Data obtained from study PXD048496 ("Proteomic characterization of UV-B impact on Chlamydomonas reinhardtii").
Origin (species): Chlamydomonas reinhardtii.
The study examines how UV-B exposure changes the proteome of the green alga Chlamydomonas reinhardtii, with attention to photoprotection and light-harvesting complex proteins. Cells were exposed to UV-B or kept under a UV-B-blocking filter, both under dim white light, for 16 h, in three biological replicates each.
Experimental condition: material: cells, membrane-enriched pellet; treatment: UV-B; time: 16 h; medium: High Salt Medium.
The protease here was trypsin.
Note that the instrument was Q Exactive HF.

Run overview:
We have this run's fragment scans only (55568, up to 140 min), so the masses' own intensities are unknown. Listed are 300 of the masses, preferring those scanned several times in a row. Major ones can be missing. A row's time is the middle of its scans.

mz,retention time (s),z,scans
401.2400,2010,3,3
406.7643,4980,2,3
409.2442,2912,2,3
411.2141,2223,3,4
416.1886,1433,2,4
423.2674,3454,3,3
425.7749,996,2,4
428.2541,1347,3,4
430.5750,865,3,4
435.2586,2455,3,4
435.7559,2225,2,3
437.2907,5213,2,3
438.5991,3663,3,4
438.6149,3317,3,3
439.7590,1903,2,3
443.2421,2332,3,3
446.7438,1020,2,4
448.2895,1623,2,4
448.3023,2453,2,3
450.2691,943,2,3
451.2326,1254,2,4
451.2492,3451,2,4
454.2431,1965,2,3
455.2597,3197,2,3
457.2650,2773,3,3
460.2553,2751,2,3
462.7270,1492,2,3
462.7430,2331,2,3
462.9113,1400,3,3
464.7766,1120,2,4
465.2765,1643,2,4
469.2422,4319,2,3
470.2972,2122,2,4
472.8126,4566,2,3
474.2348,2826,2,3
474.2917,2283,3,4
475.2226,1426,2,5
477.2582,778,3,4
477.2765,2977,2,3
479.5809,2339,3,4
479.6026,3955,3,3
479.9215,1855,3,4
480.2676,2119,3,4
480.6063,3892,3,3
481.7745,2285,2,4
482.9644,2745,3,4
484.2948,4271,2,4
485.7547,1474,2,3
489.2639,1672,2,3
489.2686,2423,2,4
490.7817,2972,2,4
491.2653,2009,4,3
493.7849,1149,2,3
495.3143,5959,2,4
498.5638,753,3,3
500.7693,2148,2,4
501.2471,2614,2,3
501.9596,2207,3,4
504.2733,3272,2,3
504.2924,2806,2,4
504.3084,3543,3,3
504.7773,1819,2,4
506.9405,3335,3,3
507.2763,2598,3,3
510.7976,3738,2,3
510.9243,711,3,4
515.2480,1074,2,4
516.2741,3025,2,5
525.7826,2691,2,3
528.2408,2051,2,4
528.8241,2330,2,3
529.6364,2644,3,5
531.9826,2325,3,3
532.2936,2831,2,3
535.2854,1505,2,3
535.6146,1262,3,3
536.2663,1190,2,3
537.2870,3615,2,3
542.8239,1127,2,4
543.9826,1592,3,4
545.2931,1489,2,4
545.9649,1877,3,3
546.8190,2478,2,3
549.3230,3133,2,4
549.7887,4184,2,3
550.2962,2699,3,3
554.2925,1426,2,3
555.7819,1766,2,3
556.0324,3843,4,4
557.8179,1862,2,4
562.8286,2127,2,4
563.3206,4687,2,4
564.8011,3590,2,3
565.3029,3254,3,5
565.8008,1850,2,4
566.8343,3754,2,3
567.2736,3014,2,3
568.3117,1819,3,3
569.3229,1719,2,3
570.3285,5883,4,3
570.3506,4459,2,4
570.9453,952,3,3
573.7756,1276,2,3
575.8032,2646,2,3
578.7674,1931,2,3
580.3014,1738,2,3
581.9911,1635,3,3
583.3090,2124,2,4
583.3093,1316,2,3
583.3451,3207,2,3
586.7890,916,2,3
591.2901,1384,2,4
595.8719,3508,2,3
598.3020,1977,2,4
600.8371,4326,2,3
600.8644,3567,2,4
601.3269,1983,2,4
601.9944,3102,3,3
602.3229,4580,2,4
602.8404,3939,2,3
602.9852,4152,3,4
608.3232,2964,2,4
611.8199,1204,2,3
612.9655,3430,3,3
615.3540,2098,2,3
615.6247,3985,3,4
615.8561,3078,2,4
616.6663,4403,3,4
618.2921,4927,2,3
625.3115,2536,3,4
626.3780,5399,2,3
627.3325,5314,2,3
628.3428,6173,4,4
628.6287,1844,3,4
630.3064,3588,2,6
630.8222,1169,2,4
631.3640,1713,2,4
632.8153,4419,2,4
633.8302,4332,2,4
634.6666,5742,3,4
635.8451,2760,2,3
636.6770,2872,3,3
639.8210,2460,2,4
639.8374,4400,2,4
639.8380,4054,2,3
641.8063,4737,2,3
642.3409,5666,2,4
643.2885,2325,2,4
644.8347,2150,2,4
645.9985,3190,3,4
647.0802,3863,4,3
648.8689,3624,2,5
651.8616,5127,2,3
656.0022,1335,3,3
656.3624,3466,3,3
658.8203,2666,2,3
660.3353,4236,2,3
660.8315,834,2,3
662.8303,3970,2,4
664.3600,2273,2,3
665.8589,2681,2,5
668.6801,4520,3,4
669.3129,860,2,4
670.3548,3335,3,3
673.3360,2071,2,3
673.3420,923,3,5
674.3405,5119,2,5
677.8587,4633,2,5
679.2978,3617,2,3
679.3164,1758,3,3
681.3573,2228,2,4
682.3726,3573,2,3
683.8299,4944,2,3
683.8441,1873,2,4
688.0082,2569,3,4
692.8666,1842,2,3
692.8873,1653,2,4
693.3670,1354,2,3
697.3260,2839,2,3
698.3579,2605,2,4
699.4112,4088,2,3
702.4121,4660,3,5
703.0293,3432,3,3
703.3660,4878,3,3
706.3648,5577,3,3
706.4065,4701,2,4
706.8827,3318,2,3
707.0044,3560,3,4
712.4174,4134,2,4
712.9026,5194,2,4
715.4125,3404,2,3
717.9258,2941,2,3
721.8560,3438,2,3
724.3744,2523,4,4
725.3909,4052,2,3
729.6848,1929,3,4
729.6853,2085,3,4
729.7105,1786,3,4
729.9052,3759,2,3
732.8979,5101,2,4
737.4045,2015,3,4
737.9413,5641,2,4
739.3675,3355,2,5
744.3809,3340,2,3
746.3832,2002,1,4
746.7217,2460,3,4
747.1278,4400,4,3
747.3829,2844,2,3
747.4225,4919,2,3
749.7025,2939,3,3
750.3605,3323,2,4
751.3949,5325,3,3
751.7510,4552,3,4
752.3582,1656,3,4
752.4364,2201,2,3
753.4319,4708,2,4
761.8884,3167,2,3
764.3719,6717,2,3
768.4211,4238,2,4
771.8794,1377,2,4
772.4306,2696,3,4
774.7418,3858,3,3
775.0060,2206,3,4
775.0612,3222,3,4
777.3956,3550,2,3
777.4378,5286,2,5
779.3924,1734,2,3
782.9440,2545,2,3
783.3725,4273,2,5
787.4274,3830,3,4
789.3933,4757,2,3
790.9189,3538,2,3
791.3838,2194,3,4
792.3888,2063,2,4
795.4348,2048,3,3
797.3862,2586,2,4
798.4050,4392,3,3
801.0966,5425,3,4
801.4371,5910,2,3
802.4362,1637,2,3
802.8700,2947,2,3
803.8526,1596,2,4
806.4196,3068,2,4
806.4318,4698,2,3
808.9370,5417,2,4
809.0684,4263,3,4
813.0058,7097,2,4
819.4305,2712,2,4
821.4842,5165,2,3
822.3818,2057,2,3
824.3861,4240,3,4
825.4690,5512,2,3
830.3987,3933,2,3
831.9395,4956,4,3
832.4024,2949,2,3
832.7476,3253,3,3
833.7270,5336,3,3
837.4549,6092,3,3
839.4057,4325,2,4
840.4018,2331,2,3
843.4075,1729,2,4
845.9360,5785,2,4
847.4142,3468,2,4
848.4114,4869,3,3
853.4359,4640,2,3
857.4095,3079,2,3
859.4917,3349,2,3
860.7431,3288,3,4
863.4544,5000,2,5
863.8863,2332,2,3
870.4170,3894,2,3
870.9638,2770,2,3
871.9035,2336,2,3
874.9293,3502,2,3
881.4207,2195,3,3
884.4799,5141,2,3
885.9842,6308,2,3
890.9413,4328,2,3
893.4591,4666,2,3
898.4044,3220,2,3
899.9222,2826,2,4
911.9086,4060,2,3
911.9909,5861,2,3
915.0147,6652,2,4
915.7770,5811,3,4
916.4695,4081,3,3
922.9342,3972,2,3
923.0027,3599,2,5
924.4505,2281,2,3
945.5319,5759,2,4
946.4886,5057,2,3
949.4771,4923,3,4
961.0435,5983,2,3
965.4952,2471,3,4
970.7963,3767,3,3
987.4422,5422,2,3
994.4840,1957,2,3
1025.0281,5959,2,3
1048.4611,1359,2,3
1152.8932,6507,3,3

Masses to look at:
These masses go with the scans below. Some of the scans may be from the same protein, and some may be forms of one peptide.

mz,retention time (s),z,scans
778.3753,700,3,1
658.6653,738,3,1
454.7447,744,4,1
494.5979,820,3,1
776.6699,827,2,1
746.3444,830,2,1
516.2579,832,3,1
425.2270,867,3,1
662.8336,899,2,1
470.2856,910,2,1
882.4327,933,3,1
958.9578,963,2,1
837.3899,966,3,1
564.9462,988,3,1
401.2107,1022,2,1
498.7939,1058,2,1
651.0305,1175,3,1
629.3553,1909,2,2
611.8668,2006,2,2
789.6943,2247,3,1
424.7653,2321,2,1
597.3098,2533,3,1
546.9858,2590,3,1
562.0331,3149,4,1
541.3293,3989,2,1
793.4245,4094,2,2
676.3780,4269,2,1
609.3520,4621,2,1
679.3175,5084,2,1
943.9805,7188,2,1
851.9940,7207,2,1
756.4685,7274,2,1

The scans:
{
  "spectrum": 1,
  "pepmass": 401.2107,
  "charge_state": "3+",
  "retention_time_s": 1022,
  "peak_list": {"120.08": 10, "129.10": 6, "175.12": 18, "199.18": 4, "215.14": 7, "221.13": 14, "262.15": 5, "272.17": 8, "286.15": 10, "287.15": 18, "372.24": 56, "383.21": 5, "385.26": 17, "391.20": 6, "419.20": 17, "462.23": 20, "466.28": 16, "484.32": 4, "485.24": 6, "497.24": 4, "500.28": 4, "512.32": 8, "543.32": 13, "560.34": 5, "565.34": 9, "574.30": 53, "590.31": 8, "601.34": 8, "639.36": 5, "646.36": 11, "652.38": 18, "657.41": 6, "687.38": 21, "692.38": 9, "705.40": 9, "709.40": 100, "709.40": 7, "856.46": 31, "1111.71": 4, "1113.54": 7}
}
Peak annotations: 175.12 is y1+ | 262.15 is y2+ | 391.20 is y3+ | 462.23 is y4+ | 646.36 is y6+ | 485.24 is b6+ | 1113.54 is y12-NH3+
Best hit: AAAAEAAALAESR (0.90)
From: NADP-dependent oxidoreductase domain-containing protein (CHLRE_14g630400v5, A0A2K3CYM5)

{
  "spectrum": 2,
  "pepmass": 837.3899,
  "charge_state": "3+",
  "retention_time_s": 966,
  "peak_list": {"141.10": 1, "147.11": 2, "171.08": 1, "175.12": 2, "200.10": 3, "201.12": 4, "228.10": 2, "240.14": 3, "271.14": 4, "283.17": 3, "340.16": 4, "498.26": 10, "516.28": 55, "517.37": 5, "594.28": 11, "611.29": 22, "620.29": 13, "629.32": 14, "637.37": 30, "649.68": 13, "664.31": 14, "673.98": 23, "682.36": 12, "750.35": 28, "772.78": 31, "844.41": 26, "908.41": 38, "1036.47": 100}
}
Peak annotations: 147.11 is y1+ | 516.28 is y6+ | 750.35 is y8+ | 908.41 is y10+ | 1036.47 is y12+ | 201.12 is b2+ | 629.32 is b8+ | 498.26 is y6-H2O+ | 844.41 is y10-CH4SO+ | 240.14 is b3-H2O+ | 682.36 is b9-H2O+ | 200.10 is internal-AGA | 271.14 is internal-AGAA
Best hit: SLGTAGAAAEEAGTSGAAGAASSM(ox)PGGSAK at M+1 (0.60)
From: Small-subunit processome Utp12 domain-containing protein (CHLRE_12g538500v5, A0A2K3D5C1), if the peptide is right

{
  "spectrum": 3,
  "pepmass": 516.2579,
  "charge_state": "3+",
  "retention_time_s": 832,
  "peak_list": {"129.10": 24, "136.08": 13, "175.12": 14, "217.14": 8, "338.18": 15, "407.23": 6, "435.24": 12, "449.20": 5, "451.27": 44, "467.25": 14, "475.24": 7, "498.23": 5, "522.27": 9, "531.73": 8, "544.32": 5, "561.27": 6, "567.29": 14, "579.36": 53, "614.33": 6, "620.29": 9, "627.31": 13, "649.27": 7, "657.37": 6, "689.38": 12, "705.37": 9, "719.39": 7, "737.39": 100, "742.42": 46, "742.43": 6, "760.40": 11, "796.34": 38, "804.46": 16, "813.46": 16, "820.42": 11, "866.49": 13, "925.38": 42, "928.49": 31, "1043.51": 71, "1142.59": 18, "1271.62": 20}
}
Peak annotations: 175.12 is y1+ | 338.18 is y2+ | 451.27 is y3+ | 579.36 is y4+ | 742.42 is y5+ | 813.46 is y6+ | 407.23 is y6++ | 928.49 is y7+ | 1043.51 is y8+ | 522.27 is y8++ | 1142.59 is y9+ | 1271.62 is y10+ | 467.25 is y11+++ | 627.31 is y10-H2O++ | 136.08 is imm. Y
Best hit: M(ox)KEVDDAYKLYR (0.99)
From: Succinate dehydrogenase [ubiquinone] iron-sulfur subunit, mitochondrial (CHLRE_06g264200v5, A8HX04)

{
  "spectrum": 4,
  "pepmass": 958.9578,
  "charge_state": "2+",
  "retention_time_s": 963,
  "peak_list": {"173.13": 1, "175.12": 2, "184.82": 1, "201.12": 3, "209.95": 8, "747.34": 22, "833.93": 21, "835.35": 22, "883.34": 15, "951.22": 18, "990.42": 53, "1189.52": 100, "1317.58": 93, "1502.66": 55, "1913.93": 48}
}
Peak annotations: 175.12 is y1+ | 747.34 is y8+ | 990.42 is y11+ | 1189.52 is y14+ | 1317.58 is y16+ | 1502.66 is y19+ | 201.12 is b2+ | 173.13 is a2+
Best hit: SLLTGGAGAGAAGADSQGGEGGR (0.90)
From: PPM-type phosphatase domain-containing protein (CHLRE_03g201400v5, A0A2K3DZC7)

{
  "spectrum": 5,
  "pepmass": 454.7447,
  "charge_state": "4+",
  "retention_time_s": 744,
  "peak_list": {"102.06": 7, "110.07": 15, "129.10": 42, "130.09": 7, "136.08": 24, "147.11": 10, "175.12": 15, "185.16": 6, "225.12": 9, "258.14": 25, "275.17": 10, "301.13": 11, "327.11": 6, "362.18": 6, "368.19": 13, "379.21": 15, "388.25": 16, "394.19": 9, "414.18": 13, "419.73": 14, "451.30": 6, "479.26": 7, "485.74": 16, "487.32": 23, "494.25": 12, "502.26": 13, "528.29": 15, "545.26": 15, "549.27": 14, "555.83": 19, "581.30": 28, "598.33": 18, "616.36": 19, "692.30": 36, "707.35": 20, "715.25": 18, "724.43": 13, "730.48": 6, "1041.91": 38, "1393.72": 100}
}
Peak annotations: 147.11 is y1+ | 275.17 is y2+ | 388.25 is y3+ | 487.32 is y4+ | 616.36 is y5+ | 379.21 is b3+ | 581.30 is b5+ | 129.10 is y1-H2O+ | 130.09 is y1-NH3+ | 258.14 is y2-NH3+ | 225.12 is b2-NH3+ | 362.18 is b3-NH3+ | 549.27 is internal-KQEY | 102.06 is imm. E | 110.07 is imm. H | 136.08 is imm. Y
Best hit: LQHTTKQEYAEVIQK (0.99)
From: USP domain-containing protein (CHLRE_12g508250v5, A0A2K3D2Q9)

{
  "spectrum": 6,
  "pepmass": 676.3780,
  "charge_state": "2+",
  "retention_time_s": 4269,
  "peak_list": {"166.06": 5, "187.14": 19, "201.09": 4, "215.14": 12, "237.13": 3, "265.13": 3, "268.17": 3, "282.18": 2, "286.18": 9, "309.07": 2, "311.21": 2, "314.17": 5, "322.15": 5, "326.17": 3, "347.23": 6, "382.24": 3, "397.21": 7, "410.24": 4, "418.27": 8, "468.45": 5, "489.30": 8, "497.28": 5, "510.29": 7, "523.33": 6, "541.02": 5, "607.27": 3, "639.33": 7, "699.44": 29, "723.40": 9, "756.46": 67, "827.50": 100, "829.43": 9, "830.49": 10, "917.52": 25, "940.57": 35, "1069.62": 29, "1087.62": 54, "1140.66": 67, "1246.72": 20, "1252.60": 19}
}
Peak annotations: 830.49 is y8+ | 917.52 is y9+ | 1087.62 is y11+ | 166.06 is b1+ | 265.13 is b2+ | 322.15 is b3+ | 1069.62 is y11-H2O+ | 237.13 is a2+ | 268.17 is internal-GLP
Best hit: (fo)-HVGISGLPLGAFR (0.35)
From: NADP-dependent oxidoreductase domain-containing protein (CHLRE_14g630400v5, A0A2K3CYM5), if the peptide is right

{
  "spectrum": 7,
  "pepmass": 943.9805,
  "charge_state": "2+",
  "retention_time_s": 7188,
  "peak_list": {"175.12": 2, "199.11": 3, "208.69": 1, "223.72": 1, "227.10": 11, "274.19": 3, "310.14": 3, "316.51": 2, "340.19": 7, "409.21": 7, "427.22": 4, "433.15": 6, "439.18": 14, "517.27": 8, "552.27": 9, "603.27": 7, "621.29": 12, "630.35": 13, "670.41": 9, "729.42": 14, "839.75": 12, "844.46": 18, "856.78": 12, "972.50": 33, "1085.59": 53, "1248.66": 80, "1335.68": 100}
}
Peak annotations: 175.12 is y1+ | 274.19 is y2+ | 517.27 is y4+ | 630.35 is y5+ | 729.42 is y6+ | 844.46 is y7+ | 972.50 is y8+ | 1085.59 is y9+ | 1248.66 is y10+ | 1335.68 is y11+ | 310.14 is b3+ | 439.18 is b4+ | 552.27 is b5+ | 621.29 is b6-H2O+ | 199.11 is internal-TP | 227.10 is internal-PE | 340.19 is internal-PEL | 427.22 is internal-PELS
Best hit: (pyro)-QTPELSYLQDVLNEVR (0.99)
From: Cytochrome b-c1 complex subunit 7 (CHLRE_06g262700v5, A8HX89)

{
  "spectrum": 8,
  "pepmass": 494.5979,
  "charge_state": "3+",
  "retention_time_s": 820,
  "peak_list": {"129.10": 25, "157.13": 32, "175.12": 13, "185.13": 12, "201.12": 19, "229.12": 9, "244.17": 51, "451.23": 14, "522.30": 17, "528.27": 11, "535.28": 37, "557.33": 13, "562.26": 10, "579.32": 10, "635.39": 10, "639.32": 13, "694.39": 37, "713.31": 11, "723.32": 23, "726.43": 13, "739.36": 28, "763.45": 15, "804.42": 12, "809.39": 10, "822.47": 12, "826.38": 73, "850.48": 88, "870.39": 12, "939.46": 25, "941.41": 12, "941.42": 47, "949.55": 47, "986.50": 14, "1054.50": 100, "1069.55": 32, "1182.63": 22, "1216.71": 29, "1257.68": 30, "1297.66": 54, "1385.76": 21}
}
Peak annotations: 244.17 is y2+ | 557.33 is y5+ | 694.39 is y6+ | 1069.55 is y9+ | 535.28 is y9++ | 1182.63 is y10+ | 1297.66 is y11+ | 185.13 is b2+ | 1054.50 is b9+ | 129.10 is y1-H2O+ | 157.13 is a2+ | 451.23 is internal-HEAL
Best hit: ALDLSC(cam)KHEALPK (0.99)
From: Cytochrome b-c1 complex subunit 7 (CHLRE_06g262700v5, A8HX89)

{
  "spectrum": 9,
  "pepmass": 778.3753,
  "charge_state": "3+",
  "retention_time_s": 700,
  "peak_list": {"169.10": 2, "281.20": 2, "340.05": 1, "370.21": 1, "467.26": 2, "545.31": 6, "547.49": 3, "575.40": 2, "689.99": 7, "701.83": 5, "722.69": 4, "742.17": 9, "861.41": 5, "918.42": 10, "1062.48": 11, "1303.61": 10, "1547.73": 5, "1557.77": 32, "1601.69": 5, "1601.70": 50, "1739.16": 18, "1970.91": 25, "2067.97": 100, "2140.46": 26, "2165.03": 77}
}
Peak annotations: 545.31 is y5+ | 861.41 is y9+ | 918.42 is y10+ | 1062.48 is y12+ | 1303.61 is y15+ | 1601.70 is y19+ | 1970.91 is y23+ | 2067.97 is y24+ | 689.99 is y24+++ | 2165.03 is y25+ | 169.10 is b2+ | 370.21 is internal-PGSK | 467.26 is internal-PPGSK
Best hit: APPPPGSKPGSGSGPGSGSGGDGAEIR (0.90)
From: Proteasome activator Blm10 mid region domain-containing protein (CHLRE_14g628702v5, A0A2K3CYI3)

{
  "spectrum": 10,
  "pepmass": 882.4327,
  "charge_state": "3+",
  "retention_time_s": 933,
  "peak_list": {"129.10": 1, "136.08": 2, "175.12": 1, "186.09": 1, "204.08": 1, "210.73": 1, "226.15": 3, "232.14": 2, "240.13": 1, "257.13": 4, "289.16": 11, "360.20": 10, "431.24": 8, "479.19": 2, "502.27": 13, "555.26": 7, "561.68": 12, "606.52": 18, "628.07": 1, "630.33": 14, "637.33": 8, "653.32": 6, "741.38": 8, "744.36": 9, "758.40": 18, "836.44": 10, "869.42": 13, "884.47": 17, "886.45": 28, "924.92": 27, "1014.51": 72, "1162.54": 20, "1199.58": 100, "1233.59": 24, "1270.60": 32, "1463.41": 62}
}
Peak annotations: 175.12 is y1+ | 232.14 is y2+ | 289.16 is y3+ | 360.20 is y4+ | 431.24 is y5+ | 502.27 is y6+ | 630.33 is y7+ | 758.40 is y8+ | 886.45 is y9+ | 1014.51 is y10+ | 1199.58 is y12+ | 1270.60 is y13+ | 1162.54 is b12+ | 1233.59 is b13+ | 741.38 is y8-NH3+ | 869.42 is y9-NH3+ | 186.09 is internal-GQ | 226.15 is internal-PK | 257.13 is internal-QQ | 136.08 is imm. Y
Best hit: GAYYAGPKPADAAAAAGQQQQQAAAGGR (0.99)
From: Small-subunit processome Utp21 domain-containing protein (CHLRE_10g466250v5, A0A2K3DCA0)

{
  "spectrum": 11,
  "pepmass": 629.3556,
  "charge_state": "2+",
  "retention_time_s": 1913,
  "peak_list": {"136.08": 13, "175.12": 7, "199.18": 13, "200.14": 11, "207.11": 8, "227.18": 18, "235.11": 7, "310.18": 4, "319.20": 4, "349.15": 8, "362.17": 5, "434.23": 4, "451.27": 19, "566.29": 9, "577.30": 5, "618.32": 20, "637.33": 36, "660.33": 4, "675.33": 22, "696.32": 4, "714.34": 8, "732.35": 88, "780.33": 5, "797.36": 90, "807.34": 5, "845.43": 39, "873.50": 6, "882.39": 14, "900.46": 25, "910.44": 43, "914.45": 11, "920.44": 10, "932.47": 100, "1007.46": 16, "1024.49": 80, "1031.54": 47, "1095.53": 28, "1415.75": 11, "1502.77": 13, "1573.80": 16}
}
Peak annotations: 319.20 is y3+ | 618.32 is y6+ | 675.33 is y7+ | 732.35 is y8+ | 845.43 is y9+ | 932.47 is y10+ | 1031.54 is y11+ | 227.18 is b2+ | 200.14 is y2-H2O+ | 714.34 is y8-H2O+ | 914.45 is y10-H2O+ | 199.18 is a2+
Best hit: LLVSLGGPSDTAK (0.99)
From: Small-subunit processome Utp12 domain-containing protein (CHLRE_12g538500v5, A0A2K3D5C1)

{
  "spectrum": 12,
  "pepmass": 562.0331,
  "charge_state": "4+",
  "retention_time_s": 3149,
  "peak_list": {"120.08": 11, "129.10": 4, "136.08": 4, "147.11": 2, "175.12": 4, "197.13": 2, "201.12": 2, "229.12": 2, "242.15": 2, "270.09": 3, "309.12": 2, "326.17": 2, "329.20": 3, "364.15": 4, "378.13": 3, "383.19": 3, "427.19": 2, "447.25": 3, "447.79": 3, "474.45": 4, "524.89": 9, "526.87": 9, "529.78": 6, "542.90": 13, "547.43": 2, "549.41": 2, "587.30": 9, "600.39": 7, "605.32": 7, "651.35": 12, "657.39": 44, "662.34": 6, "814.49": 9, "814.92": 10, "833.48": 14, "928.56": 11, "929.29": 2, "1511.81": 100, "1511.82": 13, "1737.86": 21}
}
Peak annotations: 175.12 is y1+ | 814.49 is y7+ | 529.78 is y9++ | 587.30 is y10++ | 651.35 is y11++ | 1511.82 is y13+ | 378.13 is b3+ | 1737.86 is y15-NH3+ | 326.17 is internal-DPL | 120.08 is imm. F
Best hit: FDDLQDPLKDEDVAEALRR (0.90)
From: Cytochrome b-c1 complex subunit 7 (CHLRE_06g262700v5, A8HX89)

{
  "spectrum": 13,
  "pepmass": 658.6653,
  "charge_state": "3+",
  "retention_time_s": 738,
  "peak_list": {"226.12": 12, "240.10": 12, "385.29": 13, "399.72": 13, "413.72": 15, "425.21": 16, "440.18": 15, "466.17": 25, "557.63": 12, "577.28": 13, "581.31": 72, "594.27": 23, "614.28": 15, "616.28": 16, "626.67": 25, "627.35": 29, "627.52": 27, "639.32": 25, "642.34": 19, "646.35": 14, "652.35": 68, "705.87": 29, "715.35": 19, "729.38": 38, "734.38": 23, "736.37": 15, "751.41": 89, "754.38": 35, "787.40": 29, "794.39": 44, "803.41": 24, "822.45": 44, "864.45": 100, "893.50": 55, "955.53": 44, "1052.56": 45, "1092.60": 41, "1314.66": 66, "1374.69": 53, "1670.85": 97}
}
Peak annotations: 581.31 is y5+ | 652.35 is y6+ | 751.41 is y7+ | 822.45 is y8+ | 893.50 is y9+ | 1092.60 is y11+ | 734.38 is y7-NH3+ | 715.35 is y14-NH3++ | 240.10 is b3-H2O+ | 440.18 is b5-NH3+ | 425.21 is internal-PQAQ
Best hit: AGEAQAEPQAQAAVAPATHR (0.90)
From: Nucleolar pre-ribosomal-associated protein 1 N-terminal domain-containing protein (CHLRE_02g074300v5, A0A2K3E009)

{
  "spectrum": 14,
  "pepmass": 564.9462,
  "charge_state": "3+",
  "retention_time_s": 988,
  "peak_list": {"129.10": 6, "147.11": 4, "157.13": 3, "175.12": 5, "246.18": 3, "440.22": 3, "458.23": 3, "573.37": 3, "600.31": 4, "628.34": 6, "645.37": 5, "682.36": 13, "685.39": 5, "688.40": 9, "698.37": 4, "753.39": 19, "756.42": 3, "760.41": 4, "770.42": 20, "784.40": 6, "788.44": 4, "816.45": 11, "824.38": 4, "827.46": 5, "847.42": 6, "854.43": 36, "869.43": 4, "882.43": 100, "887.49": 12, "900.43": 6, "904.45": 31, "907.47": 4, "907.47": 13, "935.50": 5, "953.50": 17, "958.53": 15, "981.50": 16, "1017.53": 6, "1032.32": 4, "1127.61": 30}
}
Peak annotations: 175.12 is y1+ | 458.23 is y4+ | 600.31 is y6+ | 770.42 is y8+ | 907.47 is y9+ | 440.22 is y4-H2O+ | 753.39 is y8-NH3+ | 157.13 is a2+
Best hit: ALDSADAAAHGLAAPGER (0.85)
From: USP domain-containing protein (CHLRE_12g508250v5, A0A2K3D2Q9)

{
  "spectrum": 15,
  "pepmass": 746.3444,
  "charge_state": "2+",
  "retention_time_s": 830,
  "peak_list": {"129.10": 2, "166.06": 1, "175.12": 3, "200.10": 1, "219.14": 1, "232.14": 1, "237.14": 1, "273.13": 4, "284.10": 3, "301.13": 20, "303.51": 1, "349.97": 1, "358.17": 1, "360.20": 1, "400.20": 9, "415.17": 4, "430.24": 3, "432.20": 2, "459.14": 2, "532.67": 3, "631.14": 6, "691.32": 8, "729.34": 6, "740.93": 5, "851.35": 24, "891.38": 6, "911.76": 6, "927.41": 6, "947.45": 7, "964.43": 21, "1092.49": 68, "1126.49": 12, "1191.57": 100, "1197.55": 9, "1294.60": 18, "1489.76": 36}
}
Peak annotations: 175.12 is y1+ | 432.20 is y3+ | 691.32 is y6+ | 851.35 is y7+ | 964.43 is y8+ | 1092.49 is y9+ | 1191.57 is y10+ | 301.13 is b2+ | 400.20 is b3+ | 415.17 is y3-NH3+ | 273.13 is a2+ | 237.14 is internal-HV
Best hit: YHVQIC(cam)GTTPC(cam)R (0.99)
From: NADH:ubiquinone oxidoreductase 24 kD subunit (CHLRE_10g450400v5, Q6V9B3)

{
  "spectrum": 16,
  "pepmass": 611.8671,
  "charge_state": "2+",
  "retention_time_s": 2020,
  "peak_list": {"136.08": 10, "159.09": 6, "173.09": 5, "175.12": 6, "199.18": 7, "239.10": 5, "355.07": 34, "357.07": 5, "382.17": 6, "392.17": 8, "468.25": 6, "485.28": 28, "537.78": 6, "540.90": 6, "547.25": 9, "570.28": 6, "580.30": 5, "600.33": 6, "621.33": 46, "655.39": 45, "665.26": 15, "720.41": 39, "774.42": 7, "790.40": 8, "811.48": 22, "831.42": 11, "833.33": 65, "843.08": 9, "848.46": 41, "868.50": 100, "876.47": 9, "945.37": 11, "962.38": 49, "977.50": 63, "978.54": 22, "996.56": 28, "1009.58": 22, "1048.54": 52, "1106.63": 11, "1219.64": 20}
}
Peak annotations: 175.12 is y1+ | 485.28 is y4+ | 655.39 is y6+ | 811.48 is y8+ | 868.50 is y9+ | 996.56 is y10+ | 468.25 is y4-NH3+ | 199.18 is a2+
Best hit: ILQGGVGIPNVR (0.99)
From: non-specific serine/threonine protein kinase (CHLRE_12g549750v5, A8IYG8)

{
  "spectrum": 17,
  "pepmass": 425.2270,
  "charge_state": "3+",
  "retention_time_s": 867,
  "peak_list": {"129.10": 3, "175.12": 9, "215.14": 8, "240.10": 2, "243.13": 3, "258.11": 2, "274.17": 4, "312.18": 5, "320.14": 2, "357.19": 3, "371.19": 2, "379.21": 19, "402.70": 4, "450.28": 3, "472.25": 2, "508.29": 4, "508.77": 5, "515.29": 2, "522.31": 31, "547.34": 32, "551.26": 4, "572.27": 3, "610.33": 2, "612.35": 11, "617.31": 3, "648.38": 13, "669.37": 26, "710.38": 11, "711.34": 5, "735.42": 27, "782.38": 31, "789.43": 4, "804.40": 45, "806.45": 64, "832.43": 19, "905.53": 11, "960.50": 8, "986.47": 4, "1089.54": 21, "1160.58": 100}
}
Peak annotations: 175.12 is y1+ | 379.21 is y3+ | 551.26 is y5+ | 804.40 is y8+ | 402.70 is y8++ | 960.50 is y9+ | 1089.54 is y10+ | 1160.58 is y11+ | 572.27 is y11-NH3++ | 357.19 is internal-AER
Best hit: IAERPGVGDFGR (0.99)
From: Uncharacterized protein (CHLRE_17g723250v5, A0A2K3CQG3)
Probably co-isolated: LEQVASTPFKR/3 at m/z 425.91, with 371.19 is b3+ | 450.28 is y3+ | 547.34 is y4+ | 648.38 is y5+ | 735.42 is y6+ | 806.45 is y7+

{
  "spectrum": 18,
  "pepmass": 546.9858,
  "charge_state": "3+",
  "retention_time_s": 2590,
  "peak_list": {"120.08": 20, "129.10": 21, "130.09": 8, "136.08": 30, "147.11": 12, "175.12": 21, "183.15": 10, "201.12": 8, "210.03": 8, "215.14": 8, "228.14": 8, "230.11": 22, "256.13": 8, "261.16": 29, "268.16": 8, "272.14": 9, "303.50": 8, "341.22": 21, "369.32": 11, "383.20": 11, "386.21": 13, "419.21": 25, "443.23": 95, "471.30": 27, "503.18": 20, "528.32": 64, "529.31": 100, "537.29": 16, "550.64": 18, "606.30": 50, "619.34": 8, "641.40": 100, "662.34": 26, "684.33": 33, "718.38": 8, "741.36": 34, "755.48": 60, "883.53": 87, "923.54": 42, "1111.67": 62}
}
Peak annotations: 147.11 is y1+ | 261.16 is y2+ | 471.30 is y4+ | 641.40 is y6+ | 883.53 is y8+ | 230.11 is b2+ | 528.32 is b5+ | 443.23 is b8++ | 129.10 is y1-H2O+ | 130.09 is y1-NH3+ | 383.20 is b4-NH3+ | 268.16 is internal-LGP
Best hit: TQIGKVEEILGPINK (0.99)
From: H/ACA ribonucleoprotein complex subunit (CHLRE_13g567850v5, A0A2K3CZF8)

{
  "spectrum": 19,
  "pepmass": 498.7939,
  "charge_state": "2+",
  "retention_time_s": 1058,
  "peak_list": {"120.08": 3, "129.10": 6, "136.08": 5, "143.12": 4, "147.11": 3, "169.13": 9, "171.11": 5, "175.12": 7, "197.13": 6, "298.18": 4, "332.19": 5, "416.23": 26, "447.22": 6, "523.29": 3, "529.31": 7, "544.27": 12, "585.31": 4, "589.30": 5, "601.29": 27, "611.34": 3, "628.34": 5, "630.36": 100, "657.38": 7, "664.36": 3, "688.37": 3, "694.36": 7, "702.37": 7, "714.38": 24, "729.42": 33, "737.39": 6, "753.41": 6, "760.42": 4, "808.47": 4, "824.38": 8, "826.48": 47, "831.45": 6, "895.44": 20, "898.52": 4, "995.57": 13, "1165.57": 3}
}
Peak annotations: 175.12 is y1+ | 416.23 is y4+ | 529.31 is y5+ | 630.36 is y6+ | 729.42 is y7+ | 826.48 is y8+ | 171.11 is b2+ | 808.47 is y8-H2O+ | 143.12 is a2+ | 169.13 is internal-PV-CO | 197.13 is internal-PV | 298.18 is internal-PVT
Best hit: VAPVTLPSGR (0.99)
From: Uncharacterized protein (CHLRE_06g251400v5, A8HYN3)

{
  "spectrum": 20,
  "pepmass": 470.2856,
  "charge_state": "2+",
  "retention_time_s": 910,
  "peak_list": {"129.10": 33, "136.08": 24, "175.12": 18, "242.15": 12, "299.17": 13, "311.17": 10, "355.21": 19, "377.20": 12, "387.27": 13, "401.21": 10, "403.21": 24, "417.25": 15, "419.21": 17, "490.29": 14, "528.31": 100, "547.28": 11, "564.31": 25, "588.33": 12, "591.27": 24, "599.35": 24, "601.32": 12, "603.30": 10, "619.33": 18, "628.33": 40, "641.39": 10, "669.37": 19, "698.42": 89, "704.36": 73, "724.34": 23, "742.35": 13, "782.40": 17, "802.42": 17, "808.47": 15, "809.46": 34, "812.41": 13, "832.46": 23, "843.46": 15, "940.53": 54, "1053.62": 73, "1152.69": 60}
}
Peak annotations: 528.31 is y6+ | 641.39 is y7+ | 698.42 is y8+ | 242.15 is b2+ | 299.17 is b3+ | 129.10 is y1-H2O+ | 809.46 is y9-NH3+ | 311.17 is internal-PAAA
Best hit: LQGLPAAAAK (0.90)
From: Lumazine-binding domain-containing protein (CHLRE_06g296600v5, A8IPC9)

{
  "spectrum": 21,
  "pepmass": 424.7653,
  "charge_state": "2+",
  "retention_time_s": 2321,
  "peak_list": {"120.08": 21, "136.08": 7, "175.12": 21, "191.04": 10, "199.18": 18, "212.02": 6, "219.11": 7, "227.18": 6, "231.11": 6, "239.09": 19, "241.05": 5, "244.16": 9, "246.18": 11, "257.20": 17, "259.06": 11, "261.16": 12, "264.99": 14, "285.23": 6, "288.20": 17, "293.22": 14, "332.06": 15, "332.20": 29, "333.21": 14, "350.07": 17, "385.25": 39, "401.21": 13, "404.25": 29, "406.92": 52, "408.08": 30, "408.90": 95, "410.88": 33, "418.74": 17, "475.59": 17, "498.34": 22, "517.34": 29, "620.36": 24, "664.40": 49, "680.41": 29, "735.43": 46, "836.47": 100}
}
Peak annotations: 246.18 is y2+ | 333.21 is y3+ | 404.25 is y4+ | 517.34 is y5+ | 664.40 is y6+ | 735.43 is y7+ | 332.20 is b3+ | 120.08 is imm. F
Best hit: LAFLASVK (0.99)
From: Uncharacterized protein (CHLRE_17g723250v5, A0A2K3CQG3)

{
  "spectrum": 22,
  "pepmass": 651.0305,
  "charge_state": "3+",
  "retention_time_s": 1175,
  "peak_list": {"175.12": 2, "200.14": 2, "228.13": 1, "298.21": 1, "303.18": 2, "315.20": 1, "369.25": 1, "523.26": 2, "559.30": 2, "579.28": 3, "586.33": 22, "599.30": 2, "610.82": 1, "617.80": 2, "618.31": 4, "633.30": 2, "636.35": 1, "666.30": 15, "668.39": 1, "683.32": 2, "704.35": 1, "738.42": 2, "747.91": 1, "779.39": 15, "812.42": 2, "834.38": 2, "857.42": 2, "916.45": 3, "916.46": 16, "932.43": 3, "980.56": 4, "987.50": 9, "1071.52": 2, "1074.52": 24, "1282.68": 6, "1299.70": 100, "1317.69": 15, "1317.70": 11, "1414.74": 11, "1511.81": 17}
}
Peak annotations: 315.20 is y3+ | 610.82 is y14++ | 1317.69 is y15+ | 1414.74 is y16+ | 1511.81 is y17+ | 298.21 is b3+ | 369.25 is b4+ | 200.14 is y2-H2O+ | 1299.70 is y15-H2O+
Best hit: LLAAAPPPPAAAATAAGHSPAK (0.90)
From: PPM-type phosphatase domain-containing protein (CHLRE_03g201400v5, A0A2K3DZC7)
Probably co-isolated: NISAHISPC(cam)FR/2 at m/z 651.32, with 175.12 is y1+ | 228.13 is b2+ | 523.26 is b5+ | 636.35 is b6+ | 666.30 is y5+ | 779.39 is y6+ | 916.45 is y7+ | 1074.52 is y9+

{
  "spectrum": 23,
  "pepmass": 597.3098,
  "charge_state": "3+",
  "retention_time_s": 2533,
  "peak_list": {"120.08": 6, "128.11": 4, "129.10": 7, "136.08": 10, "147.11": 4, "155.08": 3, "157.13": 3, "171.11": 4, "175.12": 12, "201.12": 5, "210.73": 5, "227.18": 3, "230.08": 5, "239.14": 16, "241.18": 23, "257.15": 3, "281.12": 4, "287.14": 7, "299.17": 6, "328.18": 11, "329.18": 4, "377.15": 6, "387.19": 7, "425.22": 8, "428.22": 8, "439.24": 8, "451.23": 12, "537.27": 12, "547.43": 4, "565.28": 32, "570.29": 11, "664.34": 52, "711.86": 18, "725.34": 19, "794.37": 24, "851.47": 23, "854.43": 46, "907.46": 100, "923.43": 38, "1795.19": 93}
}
Peak annotations: 175.12 is y1+ | 451.23 is y3+ | 565.28 is y4+ | 664.34 is y5+ | 907.46 is y8+ | 287.14 is b3+ | 155.08 is b2-H2O+ | 299.17 is internal-GLQ | 329.18 is internal-TNL | 120.08 is imm. F
Best hit: ATNLGGLQQGSVVNFER (0.90)
From: Lumazine-binding domain-containing protein (CHLRE_06g296600v5, A8IPC9)

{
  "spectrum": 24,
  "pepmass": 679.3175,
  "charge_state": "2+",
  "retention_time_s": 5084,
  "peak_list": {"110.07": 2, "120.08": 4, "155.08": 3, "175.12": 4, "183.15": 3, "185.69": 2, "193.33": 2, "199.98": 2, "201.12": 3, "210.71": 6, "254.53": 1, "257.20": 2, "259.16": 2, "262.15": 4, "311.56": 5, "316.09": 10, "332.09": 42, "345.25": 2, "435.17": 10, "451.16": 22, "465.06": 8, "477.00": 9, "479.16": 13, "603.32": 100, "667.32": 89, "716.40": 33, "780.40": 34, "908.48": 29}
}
Peak annotations: nothing assigned
Best hit: none found

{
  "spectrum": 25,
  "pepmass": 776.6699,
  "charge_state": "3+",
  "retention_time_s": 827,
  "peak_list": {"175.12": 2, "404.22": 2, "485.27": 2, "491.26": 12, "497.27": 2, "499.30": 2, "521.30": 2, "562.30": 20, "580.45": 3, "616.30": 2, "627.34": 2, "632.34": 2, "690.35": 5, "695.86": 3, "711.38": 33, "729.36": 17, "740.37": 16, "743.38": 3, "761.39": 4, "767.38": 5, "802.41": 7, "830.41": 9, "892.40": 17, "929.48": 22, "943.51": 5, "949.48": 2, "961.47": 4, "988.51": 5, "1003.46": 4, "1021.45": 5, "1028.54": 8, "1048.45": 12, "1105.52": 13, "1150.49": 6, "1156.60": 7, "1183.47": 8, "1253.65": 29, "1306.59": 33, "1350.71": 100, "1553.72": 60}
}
Peak annotations: 175.12 is y1+ | 404.22 is y4+ | 491.26 is y5+ | 562.30 is y6+ | 690.35 is y7+ | 892.40 is y9+ | 1021.45 is y10+ | 1150.49 is y11+ | 485.27 is b4+ | 632.34 is b5+ | 761.39 is b6+ | 1048.45 is b9+ | 1003.46 is y10-H2O+ | 743.38 is b6-H2O+
Best hit: NKIEFEGDDEEEDSQASTAGR at M+1 (0.99)
From: USP domain-containing protein (CHLRE_12g508250v5, A0A2K3D2Q9)

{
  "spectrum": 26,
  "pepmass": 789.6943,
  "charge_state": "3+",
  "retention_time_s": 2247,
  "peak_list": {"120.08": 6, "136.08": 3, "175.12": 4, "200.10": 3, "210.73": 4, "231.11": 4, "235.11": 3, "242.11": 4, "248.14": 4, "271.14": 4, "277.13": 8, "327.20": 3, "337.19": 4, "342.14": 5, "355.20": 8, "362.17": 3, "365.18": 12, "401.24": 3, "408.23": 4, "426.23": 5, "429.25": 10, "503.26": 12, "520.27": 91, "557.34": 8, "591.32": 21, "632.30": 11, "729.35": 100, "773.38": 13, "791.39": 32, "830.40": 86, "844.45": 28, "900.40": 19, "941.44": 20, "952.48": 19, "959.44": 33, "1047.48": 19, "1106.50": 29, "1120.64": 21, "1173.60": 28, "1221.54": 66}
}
Peak annotations: 175.12 is y1+ | 503.26 is y4+ | 632.30 is y5+ | 729.35 is y6+ | 365.18 is y6++ | 830.40 is y7+ | 959.44 is y8+ | 1106.50 is y9+ | 1221.54 is y10+ | 900.40 is b9+ | 1047.48 is b10+ | 941.44 is y8-H2O+ | 200.10 is internal-AQ | 327.20 is internal-KPT | 362.17 is internal-FVD | 120.08 is imm. F
Best hit: SDNKPTGEAFVDFETPEEAQR (0.99)
From: RRM domain-containing protein (CHLRE_12g494550v5, A0A2K3D1S7)

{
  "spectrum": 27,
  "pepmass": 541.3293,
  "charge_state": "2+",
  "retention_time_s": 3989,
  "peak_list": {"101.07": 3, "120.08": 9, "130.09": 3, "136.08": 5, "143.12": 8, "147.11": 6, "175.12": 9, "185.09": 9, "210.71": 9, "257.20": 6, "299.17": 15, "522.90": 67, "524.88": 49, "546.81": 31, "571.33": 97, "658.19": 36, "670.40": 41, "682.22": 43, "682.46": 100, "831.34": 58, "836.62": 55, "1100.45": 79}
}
Peak annotations: 175.12 is y1+ | 571.33 is y4+ | 670.40 is y5+ | 299.17 is b3+ | 143.12 is a2+ | 101.07 is imm. Q
Best hit: AVQLVPWIR (0.99)
From: Small-subunit processome Utp12 domain-containing protein (CHLRE_12g538500v5, A0A2K3D5C1)

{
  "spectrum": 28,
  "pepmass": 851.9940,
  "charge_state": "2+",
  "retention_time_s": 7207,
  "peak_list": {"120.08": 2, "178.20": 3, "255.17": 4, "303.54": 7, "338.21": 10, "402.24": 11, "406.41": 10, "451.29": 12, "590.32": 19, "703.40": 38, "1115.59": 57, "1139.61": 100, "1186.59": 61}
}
Peak annotations: 590.32 is y6+ | 703.40 is y7+ | 1139.61 is y11+ | 338.21 is b3+ | 451.29 is b4+
Best hit: (pyro)-QLLLLGEHLLSLGGTR (0.90)
From: Small-subunit processome Utp21 domain-containing protein (CHLRE_10g466250v5, A0A2K3DCA0)

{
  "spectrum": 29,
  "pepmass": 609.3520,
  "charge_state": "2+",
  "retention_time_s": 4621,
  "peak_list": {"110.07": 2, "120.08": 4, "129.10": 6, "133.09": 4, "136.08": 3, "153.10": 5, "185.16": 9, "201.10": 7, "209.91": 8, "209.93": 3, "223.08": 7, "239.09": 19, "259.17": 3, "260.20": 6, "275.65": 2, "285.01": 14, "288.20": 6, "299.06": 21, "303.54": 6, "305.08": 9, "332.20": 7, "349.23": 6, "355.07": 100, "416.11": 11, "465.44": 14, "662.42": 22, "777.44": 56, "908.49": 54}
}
Peak annotations: 260.20 is y2+ | 662.42 is y6+ | 777.44 is y7+ | 908.49 is y8+ | 129.10 is y1-H2O+ | 185.16 is a2+ | 332.20 is internal-ALF | 120.08 is imm. F
Best hit: IVPMDAALFLK (0.90)
From: Small-subunit processome Utp12 domain-containing protein (CHLRE_12g538500v5, A0A2K3D5C1)

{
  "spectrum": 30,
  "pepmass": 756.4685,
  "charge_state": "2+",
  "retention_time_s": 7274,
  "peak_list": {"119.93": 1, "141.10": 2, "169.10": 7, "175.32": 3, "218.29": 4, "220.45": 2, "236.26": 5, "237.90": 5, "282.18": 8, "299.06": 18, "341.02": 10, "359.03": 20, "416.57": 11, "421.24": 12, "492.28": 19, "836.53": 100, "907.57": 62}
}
Peak annotations: 836.53 is y8+ | 907.57 is y9+ | 421.24 is b4+ | 492.28 is b5+ | 141.10 is internal-PA-CO | 169.10 is internal-PA | 282.18 is internal-LPA
Best hit: (pyro)-QVLPALAPLLLPGAR (0.90)
From: Uncharacterized protein (CHLRE_16g690655v5, A0A2K3CW95)

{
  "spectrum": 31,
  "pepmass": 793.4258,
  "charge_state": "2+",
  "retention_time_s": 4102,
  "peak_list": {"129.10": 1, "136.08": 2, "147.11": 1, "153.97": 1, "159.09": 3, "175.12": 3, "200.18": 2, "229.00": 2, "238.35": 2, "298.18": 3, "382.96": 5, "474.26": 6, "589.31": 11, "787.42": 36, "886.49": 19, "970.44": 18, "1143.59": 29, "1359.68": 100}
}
Peak annotations: 175.12 is y1+ | 474.26 is y4+ | 787.42 is y7+ | 886.49 is y8+ | 1143.59 is y10+ | 1359.68 is y12+
Best hit: LISEEQVEALVAER (0.90)
From: Uncharacterized protein (CHLRE_17g723250v5, A0A2K3CQG3)

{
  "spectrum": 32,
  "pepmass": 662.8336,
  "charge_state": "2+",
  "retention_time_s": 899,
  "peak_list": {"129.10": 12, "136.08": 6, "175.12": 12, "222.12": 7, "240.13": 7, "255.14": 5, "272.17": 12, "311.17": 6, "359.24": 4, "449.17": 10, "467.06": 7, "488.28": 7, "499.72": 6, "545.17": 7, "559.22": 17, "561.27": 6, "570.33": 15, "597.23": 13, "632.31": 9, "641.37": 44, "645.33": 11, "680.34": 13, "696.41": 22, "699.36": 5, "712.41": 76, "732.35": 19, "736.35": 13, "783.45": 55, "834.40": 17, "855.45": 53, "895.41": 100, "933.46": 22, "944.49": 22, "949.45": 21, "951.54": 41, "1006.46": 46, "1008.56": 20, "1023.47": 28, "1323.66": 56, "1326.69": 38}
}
Peak annotations: 175.12 is y1+ | 272.17 is y2+ | 570.33 is y6+ | 641.37 is y7+ | 712.41 is y8+ | 783.45 is y9+ | 951.54 is y11+ | 1008.56 is y12+ | 255.14 is y2-NH3+ | 240.13 is internal-PAA | 311.17 is internal-PAAA
Best hit: GGDSGPAAAAGAGIPR (0.99)
From: USP domain-containing protein (CHLRE_12g508250v5, A0A2K3D2Q9)

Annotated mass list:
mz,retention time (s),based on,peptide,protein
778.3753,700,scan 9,APPPPGSKPGSGSGPGSGSGGDGAEIR,Proteasome activator Blm10 mid region domain-containing protein (A0A2K3CYI3)
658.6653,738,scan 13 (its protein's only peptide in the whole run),AGEAQAEPQAQAAVAPATHR,Nucleolar pre-ribosomal-associated protein 1 N-terminal domain-containing protein (A0A2K3E009) (rests on one peptide)
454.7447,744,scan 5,LQHTTKQEYAEVIQK,USP domain-containing protein (A0A2K3D2Q9)
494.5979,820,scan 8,ALDLSC(cam)KHEALPK,Cytochrome b-c1 complex subunit 7 (A8HX89)
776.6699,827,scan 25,NKIEFEGDDEEEDSQASTAGR at M+1,USP domain-containing protein (A0A2K3D2Q9)
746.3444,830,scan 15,YHVQIC(cam)GTTPC(cam)R,NADH:ubiquinone oxidoreductase 24 kD subunit (Q6V9B3)
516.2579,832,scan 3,M(ox)KEVDDAYKLYR,"Succinate dehydrogenase [ubiquinone] iron-sulfur subunit, mitochondrial (A8HX04)"
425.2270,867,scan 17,IAERPGVGDFGR,Uncharacterized protein (A0A2K3CQG3)
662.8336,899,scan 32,GGDSGPAAAAGAGIPR,USP domain-containing protein (A0A2K3D2Q9)
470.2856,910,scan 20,LQGLPAAAAK,Lumazine-binding domain-containing protein (A8IPC9)
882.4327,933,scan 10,GAYYAGPKPADAAAAAGQQQQQAAAGGR,Small-subunit processome Utp21 domain-containing protein (A0A2K3DCA0)
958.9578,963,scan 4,SLLTGGAGAGAAGADSQGGEGGR,PPM-type phosphatase domain-containing protein (A0A2K3DZC7)
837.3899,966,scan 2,SLGTAGAAAEEAGTSGAAGAASSM(ox)PGGSAK at M+1 (uncertain),"Small-subunit processome Utp12 domain-containing protein (A0A2K3D5C1), if the peptide is right"
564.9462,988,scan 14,ALDSADAAAHGLAAPGER,USP domain-containing protein (A0A2K3D2Q9)
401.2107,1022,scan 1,AAAAEAAALAESR,NADP-dependent oxidoreductase domain-containing protein (A0A2K3CYM5)
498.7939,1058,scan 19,VAPVTLPSGR,Uncharacterized protein (A8HYN3)
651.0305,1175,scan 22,LLAAAPPPPAAAATAAGHSPAK,PPM-type phosphatase domain-containing protein (A0A2K3DZC7)
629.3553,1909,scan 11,LLVSLGGPSDTAK,Small-subunit processome Utp12 domain-containing protein (A0A2K3D5C1)
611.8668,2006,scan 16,ILQGGVGIPNVR,non-specific serine/threonine protein kinase (A8IYG8)
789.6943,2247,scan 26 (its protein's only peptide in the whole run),SDNKPTGEAFVDFETPEEAQR,RRM domain-containing protein (A0A2K3D1S7) (rests on one peptide)
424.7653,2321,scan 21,LAFLASVK,Uncharacterized protein (A0A2K3CQG3)
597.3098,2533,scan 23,ATNLGGLQQGSVVNFER,Lumazine-binding domain-containing protein (A8IPC9)
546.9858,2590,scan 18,TQIGKVEEILGPINK,H/ACA ribonucleoprotein complex subunit (A0A2K3CZF8)
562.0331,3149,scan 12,FDDLQDPLKDEDVAEALRR,Cytochrome b-c1 complex subunit 7 (A8HX89)
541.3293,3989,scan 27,AVQLVPWIR,Small-subunit processome Utp12 domain-containing protein (A0A2K3D5C1)
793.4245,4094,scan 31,LISEEQVEALVAER,Uncharacterized protein (A0A2K3CQG3)
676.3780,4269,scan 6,(fo)-HVGISGLPLGAFR (only a guess),"NADP-dependent oxidoreductase domain-containing protein (A0A2K3CYM5), if the peptide is right"
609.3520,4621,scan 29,IVPMDAALFLK,Small-subunit processome Utp12 domain-containing protein (A0A2K3D5C1)
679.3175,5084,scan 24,unknown,-
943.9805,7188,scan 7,(pyro)-QTPELSYLQDVLNEVR,Cytochrome b-c1 complex subunit 7 (A8HX89)
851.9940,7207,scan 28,(pyro)-QLLLLGEHLLSLGGTR,Small-subunit processome Utp21 domain-containing protein (A0A2K3DCA0)
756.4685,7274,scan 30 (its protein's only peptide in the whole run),(pyro)-QVLPALAPLLLPGAR,Uncharacterized protein (A0A2K3CW95) (rests on one peptide)

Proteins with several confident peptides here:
- Scans 4 and 22: 2 peptides of PPM-type phosphatase domain-containing protein (CHLRE_03g201400v5, A0A2K3DZC7). These scans cover residues 84-105 and 962-984 of its 1237 residues.
- Scans 5, 14, 25 and 32: 4 peptides of USP domain-containing protein (CHLRE_12g508250v5, A0A2K3D2Q9). These scans cover residues 668-682, 864-879, 1473-1493 and 2280-2297 of its 2580 residues.
- Scans 7, 8 and 12: 3 peptides of Cytochrome b-c1 complex subunit 7 (CHLRE_06g262700v5, A8HX89). These scans cover residues 35-53, 69-81 and 87-102 of its 123 residues.
- Scans 10 and 28: 2 peptides of Small-subunit processome Utp21 domain-containing protein (CHLRE_10g466250v5, A0A2K3DCA0). These scans cover residues 107-122 and 508-535 of its 1088 residues.
- Scans 11, 27 and 29: 3 peptides of Small-subunit processome Utp12 domain-containing protein (CHLRE_12g538500v5, A0A2K3D5C1). These scans cover residues 40-52, 556-566 and 579-587 of its 724 residues. Scan 2 may belong here too.
- Scans 17, 21 and 31: 3 peptides of Uncharacterized protein (CHLRE_17g723250v5, A0A2K3CQG3). These scans cover residues 732-745, 802-813 and 894-901 of its 1319 residues.
- Scans 20 and 23: 2 peptides of Lumazine-binding domain-containing protein (CHLRE_06g296600v5, A8IPC9). These scans cover residues 70-86 and 206-215 of its 215 residues.